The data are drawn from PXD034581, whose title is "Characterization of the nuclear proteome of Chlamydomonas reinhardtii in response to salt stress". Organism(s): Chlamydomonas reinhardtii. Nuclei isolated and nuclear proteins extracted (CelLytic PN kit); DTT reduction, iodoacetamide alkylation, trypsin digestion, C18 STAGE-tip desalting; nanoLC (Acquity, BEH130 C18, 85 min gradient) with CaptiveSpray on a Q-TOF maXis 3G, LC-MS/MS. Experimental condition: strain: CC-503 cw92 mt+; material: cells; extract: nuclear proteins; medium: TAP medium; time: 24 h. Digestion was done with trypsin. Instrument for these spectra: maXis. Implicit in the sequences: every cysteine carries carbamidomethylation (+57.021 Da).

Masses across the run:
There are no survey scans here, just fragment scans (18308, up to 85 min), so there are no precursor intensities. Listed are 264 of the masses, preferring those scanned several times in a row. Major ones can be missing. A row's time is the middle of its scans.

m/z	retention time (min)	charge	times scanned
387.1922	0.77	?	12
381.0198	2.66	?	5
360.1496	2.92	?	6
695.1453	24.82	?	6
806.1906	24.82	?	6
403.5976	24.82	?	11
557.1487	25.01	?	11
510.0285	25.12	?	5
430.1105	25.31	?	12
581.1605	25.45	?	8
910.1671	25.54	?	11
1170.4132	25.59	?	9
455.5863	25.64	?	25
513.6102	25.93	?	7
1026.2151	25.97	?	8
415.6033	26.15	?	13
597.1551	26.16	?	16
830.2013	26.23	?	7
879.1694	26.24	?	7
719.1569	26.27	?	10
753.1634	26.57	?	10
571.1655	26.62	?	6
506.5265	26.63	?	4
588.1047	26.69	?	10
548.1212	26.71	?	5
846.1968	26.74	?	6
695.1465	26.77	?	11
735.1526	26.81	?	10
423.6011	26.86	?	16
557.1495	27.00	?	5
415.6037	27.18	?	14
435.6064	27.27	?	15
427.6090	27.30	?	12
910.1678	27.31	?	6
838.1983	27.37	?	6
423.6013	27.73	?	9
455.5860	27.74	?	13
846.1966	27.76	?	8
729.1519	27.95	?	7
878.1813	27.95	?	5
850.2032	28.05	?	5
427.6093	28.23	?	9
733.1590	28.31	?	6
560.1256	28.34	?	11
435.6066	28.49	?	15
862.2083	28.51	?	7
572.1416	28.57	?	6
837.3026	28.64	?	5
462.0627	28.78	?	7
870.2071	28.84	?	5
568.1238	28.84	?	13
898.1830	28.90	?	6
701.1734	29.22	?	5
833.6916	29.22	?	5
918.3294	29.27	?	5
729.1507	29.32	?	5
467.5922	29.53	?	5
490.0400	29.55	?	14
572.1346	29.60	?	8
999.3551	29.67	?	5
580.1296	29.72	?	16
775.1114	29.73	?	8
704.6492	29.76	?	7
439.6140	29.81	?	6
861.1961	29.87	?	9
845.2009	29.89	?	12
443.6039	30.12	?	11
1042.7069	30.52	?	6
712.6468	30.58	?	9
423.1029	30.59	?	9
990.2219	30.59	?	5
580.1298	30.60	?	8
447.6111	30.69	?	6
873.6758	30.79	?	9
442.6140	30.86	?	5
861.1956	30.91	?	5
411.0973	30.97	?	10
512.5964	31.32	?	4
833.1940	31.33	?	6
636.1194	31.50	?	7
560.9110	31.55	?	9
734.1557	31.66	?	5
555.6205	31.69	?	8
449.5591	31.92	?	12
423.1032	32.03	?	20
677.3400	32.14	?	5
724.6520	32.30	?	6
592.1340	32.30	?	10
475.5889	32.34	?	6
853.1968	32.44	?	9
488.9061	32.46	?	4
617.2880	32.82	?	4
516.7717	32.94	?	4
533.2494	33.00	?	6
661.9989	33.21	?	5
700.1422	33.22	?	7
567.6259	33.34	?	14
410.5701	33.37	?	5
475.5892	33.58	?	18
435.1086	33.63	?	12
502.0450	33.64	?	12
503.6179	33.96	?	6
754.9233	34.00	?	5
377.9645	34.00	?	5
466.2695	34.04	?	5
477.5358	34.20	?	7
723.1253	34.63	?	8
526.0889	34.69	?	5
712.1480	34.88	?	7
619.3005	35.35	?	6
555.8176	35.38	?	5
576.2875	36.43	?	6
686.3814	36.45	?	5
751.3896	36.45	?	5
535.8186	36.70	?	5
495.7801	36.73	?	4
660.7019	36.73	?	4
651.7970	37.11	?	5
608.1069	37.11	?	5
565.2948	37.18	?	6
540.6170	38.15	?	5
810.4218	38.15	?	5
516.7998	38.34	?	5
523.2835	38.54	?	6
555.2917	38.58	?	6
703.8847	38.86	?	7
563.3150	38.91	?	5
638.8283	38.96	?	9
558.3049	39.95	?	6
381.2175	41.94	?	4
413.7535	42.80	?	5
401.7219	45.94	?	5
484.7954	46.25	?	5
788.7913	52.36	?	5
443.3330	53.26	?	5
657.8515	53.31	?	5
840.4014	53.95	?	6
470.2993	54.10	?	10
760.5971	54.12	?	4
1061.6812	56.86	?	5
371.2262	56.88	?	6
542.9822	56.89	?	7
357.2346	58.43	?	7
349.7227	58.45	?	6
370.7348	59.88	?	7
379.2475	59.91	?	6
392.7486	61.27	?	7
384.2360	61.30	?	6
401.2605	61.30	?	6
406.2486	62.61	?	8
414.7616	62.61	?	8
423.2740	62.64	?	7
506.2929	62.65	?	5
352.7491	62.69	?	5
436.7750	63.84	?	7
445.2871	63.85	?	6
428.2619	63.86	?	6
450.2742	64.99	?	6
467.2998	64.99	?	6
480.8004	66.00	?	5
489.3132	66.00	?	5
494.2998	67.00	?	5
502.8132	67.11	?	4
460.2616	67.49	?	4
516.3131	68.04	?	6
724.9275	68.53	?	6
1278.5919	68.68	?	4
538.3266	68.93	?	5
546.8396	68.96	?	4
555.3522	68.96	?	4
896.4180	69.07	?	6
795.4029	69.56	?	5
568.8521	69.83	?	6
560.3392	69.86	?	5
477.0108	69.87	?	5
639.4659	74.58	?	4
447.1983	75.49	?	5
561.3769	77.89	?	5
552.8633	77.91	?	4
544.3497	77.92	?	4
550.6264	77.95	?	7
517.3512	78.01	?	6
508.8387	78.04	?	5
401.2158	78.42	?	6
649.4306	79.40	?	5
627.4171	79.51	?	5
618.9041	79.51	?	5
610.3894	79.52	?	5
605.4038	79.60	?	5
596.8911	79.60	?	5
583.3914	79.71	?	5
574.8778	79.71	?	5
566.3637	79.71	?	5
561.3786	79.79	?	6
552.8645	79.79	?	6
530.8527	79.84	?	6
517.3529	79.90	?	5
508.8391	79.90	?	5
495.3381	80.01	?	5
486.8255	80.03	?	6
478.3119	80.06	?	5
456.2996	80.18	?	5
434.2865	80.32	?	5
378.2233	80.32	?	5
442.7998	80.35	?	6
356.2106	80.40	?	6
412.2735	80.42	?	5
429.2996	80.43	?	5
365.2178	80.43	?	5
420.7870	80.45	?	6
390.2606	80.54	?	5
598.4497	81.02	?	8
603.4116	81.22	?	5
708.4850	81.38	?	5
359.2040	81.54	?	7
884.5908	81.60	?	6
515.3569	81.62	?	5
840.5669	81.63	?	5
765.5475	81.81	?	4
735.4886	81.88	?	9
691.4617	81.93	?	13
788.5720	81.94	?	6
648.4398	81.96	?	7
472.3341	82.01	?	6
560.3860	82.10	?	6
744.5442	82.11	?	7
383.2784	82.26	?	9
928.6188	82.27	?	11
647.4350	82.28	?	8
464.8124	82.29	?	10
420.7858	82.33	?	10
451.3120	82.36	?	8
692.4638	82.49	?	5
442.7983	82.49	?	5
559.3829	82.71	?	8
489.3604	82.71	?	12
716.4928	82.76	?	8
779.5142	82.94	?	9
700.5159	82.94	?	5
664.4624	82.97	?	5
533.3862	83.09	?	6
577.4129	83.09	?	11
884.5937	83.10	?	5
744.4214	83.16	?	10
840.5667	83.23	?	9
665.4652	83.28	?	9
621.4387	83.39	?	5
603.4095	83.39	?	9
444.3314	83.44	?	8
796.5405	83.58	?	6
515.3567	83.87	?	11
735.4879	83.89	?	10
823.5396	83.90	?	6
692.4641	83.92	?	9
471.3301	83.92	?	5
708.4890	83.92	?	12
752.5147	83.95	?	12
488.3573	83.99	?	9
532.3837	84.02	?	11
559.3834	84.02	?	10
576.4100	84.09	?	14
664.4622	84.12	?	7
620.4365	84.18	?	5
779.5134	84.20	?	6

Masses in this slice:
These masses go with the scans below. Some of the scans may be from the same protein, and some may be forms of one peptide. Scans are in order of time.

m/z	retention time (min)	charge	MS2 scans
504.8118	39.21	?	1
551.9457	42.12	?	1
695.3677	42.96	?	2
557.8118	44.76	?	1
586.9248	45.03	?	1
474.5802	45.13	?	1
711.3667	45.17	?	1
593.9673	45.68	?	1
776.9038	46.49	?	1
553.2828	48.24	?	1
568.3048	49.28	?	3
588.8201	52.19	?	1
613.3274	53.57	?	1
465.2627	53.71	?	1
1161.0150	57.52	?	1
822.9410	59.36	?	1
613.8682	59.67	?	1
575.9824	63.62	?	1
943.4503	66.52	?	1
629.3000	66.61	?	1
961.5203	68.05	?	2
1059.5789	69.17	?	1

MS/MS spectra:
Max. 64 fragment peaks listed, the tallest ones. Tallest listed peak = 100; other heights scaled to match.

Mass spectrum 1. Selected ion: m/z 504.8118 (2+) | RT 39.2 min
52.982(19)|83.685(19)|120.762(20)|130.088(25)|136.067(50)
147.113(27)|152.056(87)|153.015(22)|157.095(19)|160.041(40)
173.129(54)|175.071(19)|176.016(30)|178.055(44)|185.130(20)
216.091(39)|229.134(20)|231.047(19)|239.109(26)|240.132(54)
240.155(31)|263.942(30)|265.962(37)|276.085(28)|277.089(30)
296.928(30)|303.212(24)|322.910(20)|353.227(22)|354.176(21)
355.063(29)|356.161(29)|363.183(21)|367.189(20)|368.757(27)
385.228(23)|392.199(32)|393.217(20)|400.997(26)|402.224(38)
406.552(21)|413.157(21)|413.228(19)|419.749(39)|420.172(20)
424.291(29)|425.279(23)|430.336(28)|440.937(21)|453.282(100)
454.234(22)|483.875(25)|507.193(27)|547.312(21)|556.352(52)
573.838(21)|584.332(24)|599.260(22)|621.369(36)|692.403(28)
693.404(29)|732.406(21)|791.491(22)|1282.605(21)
Suggested sequence: GGPKLPAAVAK
ID confidence: 95%
From: non-specific serine/threonine protein kinase (CHLRE_06g278254v5, A0A2K3DPC1)
Fragment annotation: b5 = 453.28 | y6 = 556.35 | b7 = 621.37 | b8 = 692.40 | y1 = 147.11 | y1-17 = 130.09 | b9 = 791.49

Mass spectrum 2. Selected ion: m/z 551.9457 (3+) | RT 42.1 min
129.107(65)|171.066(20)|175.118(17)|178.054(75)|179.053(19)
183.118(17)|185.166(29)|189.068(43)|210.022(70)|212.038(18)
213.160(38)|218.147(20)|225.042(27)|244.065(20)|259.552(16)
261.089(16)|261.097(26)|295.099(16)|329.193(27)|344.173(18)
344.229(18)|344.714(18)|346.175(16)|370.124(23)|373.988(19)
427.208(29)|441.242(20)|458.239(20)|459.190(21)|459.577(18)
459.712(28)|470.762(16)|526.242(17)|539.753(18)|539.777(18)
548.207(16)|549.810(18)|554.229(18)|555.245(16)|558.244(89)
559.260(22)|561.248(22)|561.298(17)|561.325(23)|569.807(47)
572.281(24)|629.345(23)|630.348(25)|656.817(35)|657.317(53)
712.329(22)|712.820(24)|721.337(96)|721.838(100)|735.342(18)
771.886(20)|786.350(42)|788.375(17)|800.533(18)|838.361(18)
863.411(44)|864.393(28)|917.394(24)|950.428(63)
Suggested sequence: LVESFKSQYNEGPR
ID confidence: 99%
From: 60S ribosomal protein L7a (CHLRE_12g529651v5, A0A2K3D4Q4)
Fragment annotation: y12^2+ isotope = 721.84 | y12^2+ = 721.34 | y8 = 950.43 | y11^2+ isotope = 657.32 | y7 = 863.41 | b2 = 213.16 | y11^2+ = 656.82 | a2 = 185.17 | y3 = 329.19 | y5 = 572.28 | y12-17^2+ = 712.82 | y12-18^2+ = 712.33 | y4 = 458.24 | y9^2+ = 539.78 | y6 = 735.34 | y1 = 175.12 | y5-17 = 555.25

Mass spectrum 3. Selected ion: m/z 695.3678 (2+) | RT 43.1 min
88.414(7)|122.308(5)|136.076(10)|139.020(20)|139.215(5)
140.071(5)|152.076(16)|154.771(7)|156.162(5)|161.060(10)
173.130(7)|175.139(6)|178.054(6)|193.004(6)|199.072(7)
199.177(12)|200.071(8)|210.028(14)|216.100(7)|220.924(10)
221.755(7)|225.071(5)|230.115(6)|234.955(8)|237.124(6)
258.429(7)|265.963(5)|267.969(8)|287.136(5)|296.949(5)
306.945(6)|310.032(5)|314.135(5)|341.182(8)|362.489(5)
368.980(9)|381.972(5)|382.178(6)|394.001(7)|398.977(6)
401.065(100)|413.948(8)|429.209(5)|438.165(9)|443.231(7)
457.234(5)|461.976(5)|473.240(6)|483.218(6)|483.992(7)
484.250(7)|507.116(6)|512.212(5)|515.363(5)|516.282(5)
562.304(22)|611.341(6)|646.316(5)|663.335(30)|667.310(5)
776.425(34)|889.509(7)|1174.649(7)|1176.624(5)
Suggested sequence: SQGDLLLTSGKDR
ID confidence: 90%
From: Ribosome biogenesis protein WDR12 homolog (CHLRE_17g710100v5, A0A2K3CPH6)
Fragment annotation: y7 = 776.43 | y6 = 663.34 | y5 = 562.30 | b2-17 = 199.07 | b2 = 216.10 | y11 = 1174.65 | y8 = 889.51 | b5-18 = 483.22 | y6-17 = 646.32

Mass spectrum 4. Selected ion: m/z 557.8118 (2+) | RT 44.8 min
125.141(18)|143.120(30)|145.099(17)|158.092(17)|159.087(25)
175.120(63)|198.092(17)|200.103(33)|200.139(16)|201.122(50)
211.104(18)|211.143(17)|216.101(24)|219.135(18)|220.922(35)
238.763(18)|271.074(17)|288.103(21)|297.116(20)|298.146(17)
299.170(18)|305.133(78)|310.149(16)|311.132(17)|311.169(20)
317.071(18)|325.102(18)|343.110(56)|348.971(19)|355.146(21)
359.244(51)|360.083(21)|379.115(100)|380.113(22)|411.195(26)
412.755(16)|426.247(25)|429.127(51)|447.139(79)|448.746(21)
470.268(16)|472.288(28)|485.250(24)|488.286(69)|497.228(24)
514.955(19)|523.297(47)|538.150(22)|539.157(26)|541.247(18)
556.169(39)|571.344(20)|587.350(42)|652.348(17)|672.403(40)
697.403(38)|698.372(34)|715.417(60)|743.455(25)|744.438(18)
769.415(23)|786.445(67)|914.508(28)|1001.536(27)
Suggested sequence: LSQAQVEALR
ID confidence: 99%
From: RNA helicase (CHLRE_12g526850v5, A0A2K3D4J1)
Fragment annotation: y4 = 488.29 | y7 = 786.45 | y1 = 175.12 | y6 = 715.42 | y3 = 359.24 | b2 = 201.12 | y5 = 587.35 | y6-18 = 697.40 | y6-17 = 698.37 | y8 = 914.51 | y9 = 1001.54 | y7-17 = 769.42 | y8-18^2+ = 448.75 | b3-18 = 311.17 | int AQV = 299.17 | y1-17 = 158.09 | y4-18 = 470.27

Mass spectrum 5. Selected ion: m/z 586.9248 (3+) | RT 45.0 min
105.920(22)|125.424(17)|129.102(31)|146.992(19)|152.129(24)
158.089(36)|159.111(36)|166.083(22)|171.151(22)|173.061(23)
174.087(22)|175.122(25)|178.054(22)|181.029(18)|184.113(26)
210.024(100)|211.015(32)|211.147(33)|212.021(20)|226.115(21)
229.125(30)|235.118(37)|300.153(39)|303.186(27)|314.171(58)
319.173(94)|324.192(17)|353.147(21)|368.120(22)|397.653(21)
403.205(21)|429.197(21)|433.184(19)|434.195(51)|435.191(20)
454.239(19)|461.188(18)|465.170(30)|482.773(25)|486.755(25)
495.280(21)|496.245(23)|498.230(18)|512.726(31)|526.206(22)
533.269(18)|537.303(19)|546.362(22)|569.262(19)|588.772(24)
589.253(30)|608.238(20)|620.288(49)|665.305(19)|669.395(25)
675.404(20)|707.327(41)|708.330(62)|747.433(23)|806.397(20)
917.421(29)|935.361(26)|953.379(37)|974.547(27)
Suggested sequence: NSTPHDDWVSSVDGSR
ID confidence: 90%
From: Ribosome biogenesis protein WDR12 homolog (CHLRE_17g710100v5, A0A2K3CPH6)
Fragment annotation: y3 = 319.17 | y4 = 434.20 | y6 = 620.29 | y7 = 707.33 | b8 = 953.38 | y1-17 = 158.09 | int PHDD = 465.17 | b8-18 = 935.36 | y1 = 175.12 | a2 = 174.09 | int HDD = 368.12 | y8 = 806.40 | y5 = 533.27

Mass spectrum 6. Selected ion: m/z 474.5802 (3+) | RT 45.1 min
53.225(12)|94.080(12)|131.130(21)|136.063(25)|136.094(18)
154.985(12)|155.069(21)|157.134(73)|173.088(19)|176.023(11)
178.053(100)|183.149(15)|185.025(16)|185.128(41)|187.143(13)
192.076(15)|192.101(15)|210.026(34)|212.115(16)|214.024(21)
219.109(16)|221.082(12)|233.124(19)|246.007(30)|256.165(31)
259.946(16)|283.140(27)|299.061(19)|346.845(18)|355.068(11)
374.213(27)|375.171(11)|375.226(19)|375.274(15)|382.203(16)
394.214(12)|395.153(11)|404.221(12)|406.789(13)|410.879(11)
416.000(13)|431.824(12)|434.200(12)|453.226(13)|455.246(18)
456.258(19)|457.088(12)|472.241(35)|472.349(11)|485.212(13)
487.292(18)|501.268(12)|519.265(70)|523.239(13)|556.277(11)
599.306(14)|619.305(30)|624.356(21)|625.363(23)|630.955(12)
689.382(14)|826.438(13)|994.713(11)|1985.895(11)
Suggested sequence: ALAEPNAMHLAQR
ID confidence: 99%
From: Uncharacterized protein (CHLRE_06g257300v5, A0A2K3DME4)
Fragment annotation: a2 = 157.13 | y9^2+ = 519.27 | b2 = 185.13 | b3 = 256.17 | y11^2+ = 619.31 | y3 = 374.21 | int PNA = 283.14 | y5 = 624.36 | y4 = 487.29 | int AMHL = 453.23 | y7 = 826.44

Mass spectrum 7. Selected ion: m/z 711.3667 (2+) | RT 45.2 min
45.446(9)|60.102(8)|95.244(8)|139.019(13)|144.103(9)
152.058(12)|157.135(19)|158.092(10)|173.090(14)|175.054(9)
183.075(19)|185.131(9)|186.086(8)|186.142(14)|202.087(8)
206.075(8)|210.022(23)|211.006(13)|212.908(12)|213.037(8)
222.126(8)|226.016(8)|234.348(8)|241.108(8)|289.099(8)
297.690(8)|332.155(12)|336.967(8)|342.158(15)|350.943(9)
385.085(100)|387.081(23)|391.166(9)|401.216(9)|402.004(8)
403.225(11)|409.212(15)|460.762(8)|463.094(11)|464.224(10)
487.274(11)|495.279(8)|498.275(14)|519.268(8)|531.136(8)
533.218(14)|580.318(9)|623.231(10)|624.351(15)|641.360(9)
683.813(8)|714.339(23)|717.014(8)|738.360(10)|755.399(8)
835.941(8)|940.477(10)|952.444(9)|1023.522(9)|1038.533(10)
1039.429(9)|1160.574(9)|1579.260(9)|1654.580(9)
The same neutral mass as scan 6, at another charge and at about the same time. The peaks in common include scan 6's b2, y5 and y9^2+.
Suggested sequence: ALAEPNAMHLAQR
ID confidence: 90%
From: Uncharacterized protein (CHLRE_06g257300v5, A0A2K3DME4)
Fragment annotation: a2 = 157.14 | y5 = 624.35 | y6-17 = 738.36 | y8 = 940.48 | y1-17 = 158.09 | b2 = 185.13 | y6 = 755.40 | y9^2+ = 519.27

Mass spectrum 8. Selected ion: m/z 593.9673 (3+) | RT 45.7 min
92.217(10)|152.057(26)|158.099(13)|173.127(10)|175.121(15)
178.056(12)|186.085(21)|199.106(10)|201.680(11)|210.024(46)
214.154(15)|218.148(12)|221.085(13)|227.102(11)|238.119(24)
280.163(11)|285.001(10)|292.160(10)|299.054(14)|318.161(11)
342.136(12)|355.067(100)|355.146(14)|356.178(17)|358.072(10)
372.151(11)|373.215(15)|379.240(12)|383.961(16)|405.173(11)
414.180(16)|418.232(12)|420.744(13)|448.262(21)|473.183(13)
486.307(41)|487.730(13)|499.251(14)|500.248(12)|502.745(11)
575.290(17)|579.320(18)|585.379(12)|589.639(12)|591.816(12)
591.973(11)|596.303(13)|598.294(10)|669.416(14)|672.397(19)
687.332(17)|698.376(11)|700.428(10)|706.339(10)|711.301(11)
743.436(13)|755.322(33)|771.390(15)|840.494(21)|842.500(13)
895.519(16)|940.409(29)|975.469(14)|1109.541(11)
Suggested sequence: ARGEPEDAGGPASVLTPR
ID confidence: 90%
From: Chloroplast RNase J variant 1 (RNJ1, B2YFW5)
Fragment annotation: y4 = 486.31 | b7 = 755.32 | b10 = 940.41 | int AGG = 186.09 | y8 = 840.49 | y6 = 672.40 | y3 = 373.22 | y1 = 175.12 | y15^3+ = 499.25 | y8^2+ = 420.74 | y7 = 743.44 | y5 = 585.38 | b8-17^2+ = 405.17

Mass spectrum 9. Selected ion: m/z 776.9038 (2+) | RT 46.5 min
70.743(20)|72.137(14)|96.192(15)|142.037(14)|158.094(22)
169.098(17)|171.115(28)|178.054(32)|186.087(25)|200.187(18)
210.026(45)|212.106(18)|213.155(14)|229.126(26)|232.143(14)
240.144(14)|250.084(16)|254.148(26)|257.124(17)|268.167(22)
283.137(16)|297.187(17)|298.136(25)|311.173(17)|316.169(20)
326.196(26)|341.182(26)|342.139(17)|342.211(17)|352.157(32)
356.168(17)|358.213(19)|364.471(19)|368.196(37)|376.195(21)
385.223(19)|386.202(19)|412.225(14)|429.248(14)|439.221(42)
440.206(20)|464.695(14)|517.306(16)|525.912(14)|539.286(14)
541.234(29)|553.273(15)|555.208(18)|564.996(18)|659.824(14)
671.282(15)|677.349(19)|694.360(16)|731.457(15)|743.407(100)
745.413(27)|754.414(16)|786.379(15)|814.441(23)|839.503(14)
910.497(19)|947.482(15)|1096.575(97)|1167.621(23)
Suggested sequence: SLGGAAPNAAPEALSAR
ID confidence: 90%
From: Uncharacterized protein (CHLRE_06g257300v5, A0A2K3DME4)
Fragment annotation: y7 = 743.41 | y11 = 1096.58 | b5-18 = 368.20 | y2-17 = 229.13 | int GGA = 186.09 | y12 = 1167.62 | y8 = 814.44 | y1-17 = 158.09 | b5 = 386.20 | int NAA = 257.12 | int APN = 283.14 | y5 = 517.31 | y4-17 = 429.25

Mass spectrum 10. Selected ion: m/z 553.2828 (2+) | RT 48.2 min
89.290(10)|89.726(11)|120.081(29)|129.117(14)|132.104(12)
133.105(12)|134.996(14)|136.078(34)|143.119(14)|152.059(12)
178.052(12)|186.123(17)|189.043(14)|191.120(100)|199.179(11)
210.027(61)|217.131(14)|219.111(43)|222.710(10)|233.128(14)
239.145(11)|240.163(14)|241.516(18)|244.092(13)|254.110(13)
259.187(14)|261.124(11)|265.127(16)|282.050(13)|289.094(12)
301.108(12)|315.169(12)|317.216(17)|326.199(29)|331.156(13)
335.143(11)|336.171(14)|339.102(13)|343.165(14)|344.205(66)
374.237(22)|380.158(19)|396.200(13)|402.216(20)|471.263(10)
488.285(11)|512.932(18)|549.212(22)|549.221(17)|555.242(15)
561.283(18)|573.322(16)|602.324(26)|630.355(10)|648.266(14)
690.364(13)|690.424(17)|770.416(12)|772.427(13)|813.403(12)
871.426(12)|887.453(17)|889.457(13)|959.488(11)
Suggested sequence: FADGLNNGKGL
ID confidence: 99%
From: Chlorophyll a-b binding protein CP29 (Lhcb4, Q93WD2)
Fragment annotation: a2 = 191.12 | b2 = 219.11 | immonium F = 120.08 | y6 = 602.32 | y4 = 374.24 | y9 = 887.45 | y3 = 317.22 | y8 = 772.43 | int ADG = 244.09 | y1 = 132.10 | y5 = 488.29

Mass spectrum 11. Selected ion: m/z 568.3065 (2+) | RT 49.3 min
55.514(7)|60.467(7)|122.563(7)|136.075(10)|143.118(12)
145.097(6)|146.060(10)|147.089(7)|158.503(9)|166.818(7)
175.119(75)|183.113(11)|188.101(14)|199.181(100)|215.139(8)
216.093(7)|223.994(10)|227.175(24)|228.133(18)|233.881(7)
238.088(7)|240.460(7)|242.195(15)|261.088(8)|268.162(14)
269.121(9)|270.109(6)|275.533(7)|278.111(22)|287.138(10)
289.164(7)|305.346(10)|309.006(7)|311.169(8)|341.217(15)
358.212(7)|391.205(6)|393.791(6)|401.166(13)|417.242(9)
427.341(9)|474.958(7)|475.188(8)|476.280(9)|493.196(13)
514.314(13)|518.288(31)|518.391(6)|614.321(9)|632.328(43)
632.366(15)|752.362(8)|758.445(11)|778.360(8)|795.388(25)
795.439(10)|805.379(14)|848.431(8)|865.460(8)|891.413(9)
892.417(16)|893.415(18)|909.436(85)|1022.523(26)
Suggested sequence: LLNYNTLER
ID confidence: 99%
From: DNA-directed RNA polymerases I, II, and III subunit RPABC5 (CHLRE_13g571650v5, A8HSJ0)
Fragment annotation: a2 = 199.18 | y7 = 909.44 | y1 = 175.12 | y5 = 632.33 | y4 = 518.29 | y8 = 1022.52 | y6 = 795.39 | b2 = 227.18 | int NY = 278.11 | int LN = 228.13 | y7-17 isotope = 893.42 | y7-17 = 892.42 | b3 = 341.22 | y2-17 = 287.14 | immonium Y = 136.08 | y5-18 = 614.32 | y3 = 417.24 | y7-18 = 891.41 | y6-17 = 778.36 | int TL = 215.14

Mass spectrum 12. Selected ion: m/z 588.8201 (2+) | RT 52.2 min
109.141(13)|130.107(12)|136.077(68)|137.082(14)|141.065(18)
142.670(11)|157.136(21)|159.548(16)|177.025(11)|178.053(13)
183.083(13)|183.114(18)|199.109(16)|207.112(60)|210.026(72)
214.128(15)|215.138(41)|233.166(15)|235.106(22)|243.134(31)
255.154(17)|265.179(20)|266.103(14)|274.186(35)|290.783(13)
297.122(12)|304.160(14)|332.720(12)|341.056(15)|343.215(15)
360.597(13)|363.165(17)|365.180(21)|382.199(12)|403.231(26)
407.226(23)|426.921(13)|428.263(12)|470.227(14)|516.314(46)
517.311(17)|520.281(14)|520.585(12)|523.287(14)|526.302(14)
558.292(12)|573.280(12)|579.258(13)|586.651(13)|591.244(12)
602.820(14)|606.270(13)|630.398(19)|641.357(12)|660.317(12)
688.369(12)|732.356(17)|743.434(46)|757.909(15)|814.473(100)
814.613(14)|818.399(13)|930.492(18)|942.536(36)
Suggested sequence: AYQANLLEVR
ID confidence: 99%
From: Uncharacterized protein (CHLRE_02g074000v5, A0A2K3E032)
Fragment annotation: y7 = 814.47 | immonium Y = 136.08 | a2 = 207.11 | y4 = 516.31 | y6 = 743.43 | y8 = 942.54 | y2 = 274.19 | y3 = 403.23 | b2 = 235.11 | b3 = 363.17

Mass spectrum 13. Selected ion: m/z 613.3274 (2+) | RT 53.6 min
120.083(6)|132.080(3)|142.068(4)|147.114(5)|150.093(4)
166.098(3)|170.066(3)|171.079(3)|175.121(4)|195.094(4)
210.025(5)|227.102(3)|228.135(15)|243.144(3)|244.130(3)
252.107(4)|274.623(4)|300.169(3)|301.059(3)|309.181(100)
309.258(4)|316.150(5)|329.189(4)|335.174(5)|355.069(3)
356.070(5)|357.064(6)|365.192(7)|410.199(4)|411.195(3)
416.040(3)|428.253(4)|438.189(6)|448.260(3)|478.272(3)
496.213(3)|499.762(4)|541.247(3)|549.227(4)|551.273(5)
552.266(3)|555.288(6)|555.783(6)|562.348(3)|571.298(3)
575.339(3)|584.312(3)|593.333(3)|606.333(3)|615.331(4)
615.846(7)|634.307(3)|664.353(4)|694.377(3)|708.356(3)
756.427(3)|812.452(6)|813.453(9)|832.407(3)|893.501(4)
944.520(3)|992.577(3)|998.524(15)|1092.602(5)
Suggested sequence: VQWGGHILGMK
ID confidence: 99%
From: 60S ribosomal protein L7a (CHLRE_12g529651v5, A0A2K3D4Q4)
Fragment annotation: b2 = 228.14 | y9 = 998.52 | y8 = 812.45 | y10-17^2+ = 555.29 | y3 = 335.17 | y1 = 147.11 | y9^2+ = 499.76 | y4 = 448.26

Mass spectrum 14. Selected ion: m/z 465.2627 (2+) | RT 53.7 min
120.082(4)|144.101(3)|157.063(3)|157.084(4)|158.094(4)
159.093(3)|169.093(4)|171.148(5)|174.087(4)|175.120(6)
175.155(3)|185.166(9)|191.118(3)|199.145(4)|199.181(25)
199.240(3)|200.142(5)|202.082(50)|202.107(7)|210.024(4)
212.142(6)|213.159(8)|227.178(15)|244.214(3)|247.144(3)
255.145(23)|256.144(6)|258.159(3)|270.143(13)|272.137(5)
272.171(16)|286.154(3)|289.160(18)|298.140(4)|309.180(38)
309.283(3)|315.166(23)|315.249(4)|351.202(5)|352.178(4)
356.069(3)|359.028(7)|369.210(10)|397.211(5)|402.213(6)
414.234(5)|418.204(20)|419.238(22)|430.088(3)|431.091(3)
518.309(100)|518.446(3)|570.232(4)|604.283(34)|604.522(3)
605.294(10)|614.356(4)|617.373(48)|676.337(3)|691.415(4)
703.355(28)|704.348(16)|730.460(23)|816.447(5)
Suggested sequence: LLVWEGGR
ID confidence: 98%
From: Ribosome biogenesis protein WDR12 homolog (CHLRE_17g710100v5, A0A2K3CPH6)
Fragment annotation: y5 = 604.28 | y6 = 703.36 | a2 = 199.18 | y4 = 418.20 | y3 = 289.16 | b2 = 227.18 | y1 = 175.12 | y7 = 816.45 | y3-17 = 272.14 | y1-17 = 158.09 | y6^2+ = 352.18 | immonium W = 159.09

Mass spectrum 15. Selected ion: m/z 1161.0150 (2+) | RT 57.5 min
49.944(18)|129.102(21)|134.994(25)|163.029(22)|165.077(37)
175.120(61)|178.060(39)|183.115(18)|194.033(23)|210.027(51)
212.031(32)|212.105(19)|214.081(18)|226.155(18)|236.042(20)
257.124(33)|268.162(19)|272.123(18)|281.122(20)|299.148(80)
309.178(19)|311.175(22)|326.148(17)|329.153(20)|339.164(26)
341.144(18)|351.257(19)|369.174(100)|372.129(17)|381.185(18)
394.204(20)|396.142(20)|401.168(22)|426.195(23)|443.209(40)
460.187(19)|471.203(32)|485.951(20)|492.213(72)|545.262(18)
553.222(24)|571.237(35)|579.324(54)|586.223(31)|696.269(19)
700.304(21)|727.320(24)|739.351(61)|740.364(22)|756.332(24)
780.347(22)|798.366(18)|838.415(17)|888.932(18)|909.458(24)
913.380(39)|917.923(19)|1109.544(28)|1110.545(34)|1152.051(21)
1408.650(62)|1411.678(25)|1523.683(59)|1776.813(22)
Suggested sequence: AAGGACGPGVDPSDEAAVCGSLFR
ID confidence: 90%
From: Pescadillo homolog (CHLRE_16g683793v5, A0A2K3CU29)
Fragment annotation: int PGVD = 369.17 | y13 = 1408.65 | y6 = 739.35 | y1 = 175.12 | y14 = 1523.68 | y5 = 579.32 | b11 = 913.38 | int PSDEAA = 571.24 | y10 isotope = 1110.55 | b4 = 257.12 | y10 = 1109.54 | y8 = 909.46 | b10-18 = 780.35 | y17 = 1776.81 | int GPG = 212.11 | y17^2+ = 888.93 | int GVD = 272.12 | b10 = 798.37 | y7 = 838.42

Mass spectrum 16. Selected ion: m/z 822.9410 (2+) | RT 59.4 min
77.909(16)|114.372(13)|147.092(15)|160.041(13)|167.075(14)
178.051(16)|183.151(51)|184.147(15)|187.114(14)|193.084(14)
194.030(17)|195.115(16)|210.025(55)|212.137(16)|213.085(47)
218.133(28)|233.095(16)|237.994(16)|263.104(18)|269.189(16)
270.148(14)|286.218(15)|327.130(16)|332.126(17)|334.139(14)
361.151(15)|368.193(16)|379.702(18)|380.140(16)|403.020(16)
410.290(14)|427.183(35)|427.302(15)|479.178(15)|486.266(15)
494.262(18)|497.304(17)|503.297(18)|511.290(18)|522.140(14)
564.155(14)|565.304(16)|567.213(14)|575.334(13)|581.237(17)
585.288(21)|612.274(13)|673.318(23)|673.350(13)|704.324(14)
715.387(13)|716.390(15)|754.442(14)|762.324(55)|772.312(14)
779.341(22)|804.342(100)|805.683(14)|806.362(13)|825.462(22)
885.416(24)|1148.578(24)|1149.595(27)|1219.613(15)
Suggested sequence: KSPIAPDVDFDTLVK
ID confidence: 90%
From: Uncharacterized protein (CHLRE_06g269950v5, A8HW56)
Fragment annotation: y10 = 1148.58 | b5 = 497.30 | y11 = 1219.61 | y13^2+ = 715.39 | y5 = 575.33

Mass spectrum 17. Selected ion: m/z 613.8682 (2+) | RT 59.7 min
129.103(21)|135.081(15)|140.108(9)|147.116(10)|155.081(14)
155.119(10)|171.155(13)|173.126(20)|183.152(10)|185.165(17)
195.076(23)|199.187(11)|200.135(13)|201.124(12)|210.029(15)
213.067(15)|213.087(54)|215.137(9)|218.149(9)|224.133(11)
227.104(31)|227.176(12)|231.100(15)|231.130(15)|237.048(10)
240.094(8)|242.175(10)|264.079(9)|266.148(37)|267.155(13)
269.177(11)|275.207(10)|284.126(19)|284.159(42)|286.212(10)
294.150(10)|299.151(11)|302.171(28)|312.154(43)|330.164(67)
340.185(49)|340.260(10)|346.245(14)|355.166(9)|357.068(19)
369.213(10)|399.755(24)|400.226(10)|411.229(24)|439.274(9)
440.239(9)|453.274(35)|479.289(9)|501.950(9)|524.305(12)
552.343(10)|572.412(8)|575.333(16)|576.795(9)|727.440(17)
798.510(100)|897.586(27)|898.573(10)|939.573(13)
Suggested sequence: [Acetyl]-STVVPELLAKK
ID confidence: 99%
From: 60S ribosomal protein L7 (CHLRE_12g537800v5, A0A2K3D598)
Fragment annotation: y7 = 798.51 | b3 = 330.16 | b2-18 = 213.09 | int PEL = 340.19 | b3-18 = 312.15 | int PELL = 453.27 | a3 = 302.17 | y8 = 897.59 | b4-18 = 411.23 | y7^2+ = 399.76 | y1-18 = 129.10 | b2 = 231.10 | y3 = 346.25 | int PELLA = 524.31 | y2 = 275.21 | y5 = 572.41

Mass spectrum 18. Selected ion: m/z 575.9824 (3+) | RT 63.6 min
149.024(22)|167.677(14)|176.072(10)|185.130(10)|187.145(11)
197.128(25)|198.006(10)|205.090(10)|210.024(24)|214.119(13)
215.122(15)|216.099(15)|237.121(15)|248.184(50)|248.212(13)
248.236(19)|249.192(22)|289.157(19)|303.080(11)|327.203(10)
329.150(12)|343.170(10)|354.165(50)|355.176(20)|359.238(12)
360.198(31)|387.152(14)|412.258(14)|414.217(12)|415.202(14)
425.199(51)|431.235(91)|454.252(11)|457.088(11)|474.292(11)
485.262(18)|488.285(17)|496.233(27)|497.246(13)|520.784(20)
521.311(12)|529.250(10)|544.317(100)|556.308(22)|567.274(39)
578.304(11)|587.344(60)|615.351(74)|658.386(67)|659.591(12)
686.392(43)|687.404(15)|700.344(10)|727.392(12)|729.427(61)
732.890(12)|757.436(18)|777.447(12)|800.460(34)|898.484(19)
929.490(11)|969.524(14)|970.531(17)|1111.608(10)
Suggested sequence: VVDKLVEDAAAALAANR
ID confidence: 90%
From: Flagellar radial spoke protein 3 (RSP3, P12759)
Fragment annotation: y5 = 544.32 | y4 = 431.24 | y6 = 615.35 | y7 = 686.39 | y3 = 360.20 | b11^2+ = 556.31 | b10^2+ = 520.78 | b8 = 898.48 | y2 = 289.16 | b9^2+ = 485.26 | y8 = 757.44 | b9 isotope = 970.53 | b9 = 969.52 | int EDAA = 387.15 | int AAA = 214.12 | b11 = 1111.61 | int AAAL = 327.20 | y3-17 = 343.17

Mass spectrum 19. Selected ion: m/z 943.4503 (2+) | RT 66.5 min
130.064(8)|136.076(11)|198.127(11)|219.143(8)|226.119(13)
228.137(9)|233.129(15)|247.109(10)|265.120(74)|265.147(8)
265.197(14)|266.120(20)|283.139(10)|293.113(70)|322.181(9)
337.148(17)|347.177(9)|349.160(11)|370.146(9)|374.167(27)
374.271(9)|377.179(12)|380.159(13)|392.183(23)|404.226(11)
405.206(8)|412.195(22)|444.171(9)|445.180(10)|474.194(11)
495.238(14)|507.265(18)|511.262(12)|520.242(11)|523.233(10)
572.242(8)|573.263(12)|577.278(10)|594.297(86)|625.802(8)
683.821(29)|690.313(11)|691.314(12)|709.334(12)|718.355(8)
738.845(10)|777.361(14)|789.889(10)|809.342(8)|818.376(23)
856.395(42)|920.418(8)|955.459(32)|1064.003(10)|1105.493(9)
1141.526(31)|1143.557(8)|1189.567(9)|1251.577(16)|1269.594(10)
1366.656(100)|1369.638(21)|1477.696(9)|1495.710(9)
Suggested sequence: EYVQPQWVFDSANFR
ID confidence: 90%
From: Pescadillo homolog (CHLRE_16g683793v5, A0A2K3CU29)
Fragment annotation: y11 = 1366.66 | y5 = 594.30 | a2 = 265.12 | b2 = 293.11 | y7 = 856.40 | y8 = 955.46 | y9 = 1141.53 | y11^2+ = 683.82 | b3-18 = 374.17 | b3 = 392.18 | int PQW = 412.20 | y4 = 507.27 | y10-18 = 1251.58 | int QP = 226.12 | y6 = 709.33 | y6-18 = 691.31 | int PQWV = 511.26 | immonium Y = 136.08 | b4 = 520.24 | y12-18^2+ = 738.85 | y10 = 1269.59 | y5-17 = 577.28 | y12-17 = 1477.70

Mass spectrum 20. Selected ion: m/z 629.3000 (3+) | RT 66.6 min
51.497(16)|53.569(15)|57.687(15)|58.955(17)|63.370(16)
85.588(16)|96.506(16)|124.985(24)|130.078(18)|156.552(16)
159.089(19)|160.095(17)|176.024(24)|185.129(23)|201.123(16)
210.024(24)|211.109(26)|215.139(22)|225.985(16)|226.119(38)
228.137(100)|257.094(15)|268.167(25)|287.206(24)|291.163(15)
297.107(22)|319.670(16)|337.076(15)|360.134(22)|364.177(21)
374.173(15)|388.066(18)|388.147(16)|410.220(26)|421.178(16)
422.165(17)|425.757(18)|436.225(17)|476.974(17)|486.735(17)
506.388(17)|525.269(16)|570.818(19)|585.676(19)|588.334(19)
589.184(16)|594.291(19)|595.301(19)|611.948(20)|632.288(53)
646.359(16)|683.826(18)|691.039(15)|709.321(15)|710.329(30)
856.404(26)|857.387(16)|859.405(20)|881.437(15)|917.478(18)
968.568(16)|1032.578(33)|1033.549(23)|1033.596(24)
The same neutral mass as scan 19, in a different charge state and at about the same time. Recurring here: that scan's y5, y6, y7 and y11^2+.
Suggested sequence: EYVQPQWVFDSANFR
ID confidence: 90%
From: Pescadillo homolog (CHLRE_16g683793v5, A0A2K3CU29)
Fragment annotation: y7 = 856.40 | a3 = 364.18 | immonium W = 159.09 | y5 = 594.29 | y11^2+ = 683.83 | y3 = 436.23 | b3-18 = 374.17 | y6 = 709.32

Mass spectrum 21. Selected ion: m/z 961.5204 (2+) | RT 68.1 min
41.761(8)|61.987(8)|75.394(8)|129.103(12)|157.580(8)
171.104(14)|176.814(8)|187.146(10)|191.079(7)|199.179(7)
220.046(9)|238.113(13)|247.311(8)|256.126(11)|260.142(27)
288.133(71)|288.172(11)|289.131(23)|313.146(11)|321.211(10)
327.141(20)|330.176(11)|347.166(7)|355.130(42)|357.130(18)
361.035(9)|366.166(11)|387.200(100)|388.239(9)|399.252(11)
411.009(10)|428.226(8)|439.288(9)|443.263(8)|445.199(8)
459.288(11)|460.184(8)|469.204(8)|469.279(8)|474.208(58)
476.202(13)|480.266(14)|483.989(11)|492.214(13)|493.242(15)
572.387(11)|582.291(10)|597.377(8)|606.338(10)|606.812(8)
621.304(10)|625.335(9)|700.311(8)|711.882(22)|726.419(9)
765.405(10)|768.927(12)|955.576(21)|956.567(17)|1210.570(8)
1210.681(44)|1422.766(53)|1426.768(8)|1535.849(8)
Suggested sequence: TWVIPDPSAPQSALQALK
ID confidence: 90%
From: non-specific serine/threonine protein kinase (CHLRE_06g278254v5, A0A2K3DPC1)
Fragment annotation: b3 = 387.20 | b2 = 288.13 | y14 = 1422.77 | y12 = 1210.68 | a2 = 260.14 | y14^2+ = 711.88 | y9 = 955.58 | y1-18 = 129.10 | y4 = 459.29 | y5 = 572.39 | int PQSALQ = 625.34 | y15 = 1535.85 | y9-18^2+ = 469.28

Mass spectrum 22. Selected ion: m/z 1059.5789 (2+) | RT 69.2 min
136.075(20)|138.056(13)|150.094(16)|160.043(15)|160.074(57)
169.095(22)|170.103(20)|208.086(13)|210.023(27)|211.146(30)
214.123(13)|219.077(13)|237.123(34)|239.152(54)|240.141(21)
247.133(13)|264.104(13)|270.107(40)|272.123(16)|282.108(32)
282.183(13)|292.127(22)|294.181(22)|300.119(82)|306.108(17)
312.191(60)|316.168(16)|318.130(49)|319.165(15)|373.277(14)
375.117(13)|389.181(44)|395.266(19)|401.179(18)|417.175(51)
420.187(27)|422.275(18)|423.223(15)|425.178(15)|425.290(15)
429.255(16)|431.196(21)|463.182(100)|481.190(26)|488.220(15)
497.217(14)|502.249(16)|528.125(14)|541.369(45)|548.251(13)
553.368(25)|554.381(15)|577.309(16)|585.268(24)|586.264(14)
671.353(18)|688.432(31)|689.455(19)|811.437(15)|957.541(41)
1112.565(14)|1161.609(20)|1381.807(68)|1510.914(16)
Suggested sequence: [Acetyl]-SSTYQKPITIPGDFPAILK
ID confidence: 90%
From: EF-hand domain-containing protein (CHLRE_07g347050v5, A0A2K3DL29)
Fragment annotation: b4-18 = 463.18 | b3-18 = 300.12 | y13 = 1381.81 | int PIT = 312.19 | int PGDF = 417.18 | b3 = 318.13 | y5 = 541.37 | y9 = 957.54 | int PGD = 270.11 | y6 = 688.43 | b4 = 481.19 | int PGDFPA = 585.27 | int PIT-18 = 294.18 | b10 = 1161.61 | immonium Y = 136.08 | int PAIL = 395.27 | y3 = 373.28 | int PAI = 282.18

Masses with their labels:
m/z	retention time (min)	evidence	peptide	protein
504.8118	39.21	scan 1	GGPKLPAAVAK	non-specific serine/threonine protein kinase (A0A2K3DPC1)
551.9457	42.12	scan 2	LVESFKSQYNEGPR	60S ribosomal protein L7a (A0A2K3D4Q4)
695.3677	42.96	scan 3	SQGDLLLTSGKDR	Ribosome biogenesis protein WDR12 homolog (A0A2K3CPH6)
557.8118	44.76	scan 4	LSQAQVEALR	RNA helicase (A0A2K3D4J1)
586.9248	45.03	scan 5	NSTPHDDWVSSVDGSR	Ribosome biogenesis protein WDR12 homolog (A0A2K3CPH6)
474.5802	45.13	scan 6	ALAEPNAMHLAQR	Uncharacterized protein (A0A2K3DME4)
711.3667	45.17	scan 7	ALAEPNAMHLAQR	Uncharacterized protein (A0A2K3DME4)
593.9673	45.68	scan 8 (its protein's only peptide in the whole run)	ARGEPEDAGGPASVLTPR	RNJ1 (rests on one peptide)
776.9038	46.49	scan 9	SLGGAAPNAAPEALSAR	Uncharacterized protein (A0A2K3DME4)
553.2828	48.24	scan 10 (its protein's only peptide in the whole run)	FADGLNNGKGL	Lhcb4 (rests on one peptide)
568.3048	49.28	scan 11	LLNYNTLER	DNA-directed RNA polymerases I, II, and III subunit RPABC5 (A8HSJ0)
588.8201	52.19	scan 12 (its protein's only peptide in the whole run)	AYQANLLEVR	Uncharacterized protein (A0A2K3E032) (rests on one peptide)
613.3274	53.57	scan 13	VQWGGHILGMK	60S ribosomal protein L7a (A0A2K3D4Q4)
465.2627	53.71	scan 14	LLVWEGGR	Ribosome biogenesis protein WDR12 homolog (A0A2K3CPH6)
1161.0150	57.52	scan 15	AAGGACGPGVDPSDEAAVCGSLFR	Pescadillo homolog (A0A2K3CU29)
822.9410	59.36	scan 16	KSPIAPDVDFDTLVK	Uncharacterized protein (A8HW56)
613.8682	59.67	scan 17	[Acetyl]-STVVPELLAKK	60S ribosomal protein L7 (A0A2K3D598)
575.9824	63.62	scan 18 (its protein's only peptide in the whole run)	VVDKLVEDAAAALAANR	RSP3 (rests on one peptide)
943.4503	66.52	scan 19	EYVQPQWVFDSANFR	Pescadillo homolog (A0A2K3CU29)
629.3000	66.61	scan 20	EYVQPQWVFDSANFR	Pescadillo homolog (A0A2K3CU29)
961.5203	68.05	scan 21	TWVIPDPSAPQSALQALK	non-specific serine/threonine protein kinase (A0A2K3DPC1)
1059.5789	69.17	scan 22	[Acetyl]-SSTYQKPITIPGDFPAILK	EF-hand domain-containing protein (A0A2K3DL29)

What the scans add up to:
- Scans 1 and 21: 2 peptides of non-specific serine/threonine protein kinase (CHLRE_06g278254v5, A0A2K3DPC1). These scans cover residues 4-14 and 221-238 of its 657 residues.
- Scans 2 and 13: 2 peptides of 60S ribosomal protein L7a (CHLRE_12g529651v5, A0A2K3D4Q4). These scans cover residues 147-171 of its 193 residues.
- Scans 3, 5 and 14: 3 peptides of Ribosome biogenesis protein WDR12 homolog (CHLRE_17g710100v5, A0A2K3CPH6). These scans cover residues 96-111, 164-176 and 230-237 of its 458 residues.
- Scans 6, 7 and 9: 2 peptides of Uncharacterized protein (CHLRE_06g257300v5, A0A2K3DME4). These scans cover residues 189-201 and 597-613 of its 862 residues.
- Scans 15, 19 and 20: 2 peptides of Pescadillo homolog (CHLRE_16g683793v5, A0A2K3CU29). These scans cover residues 433-456 and 516-530 of its 838 residues.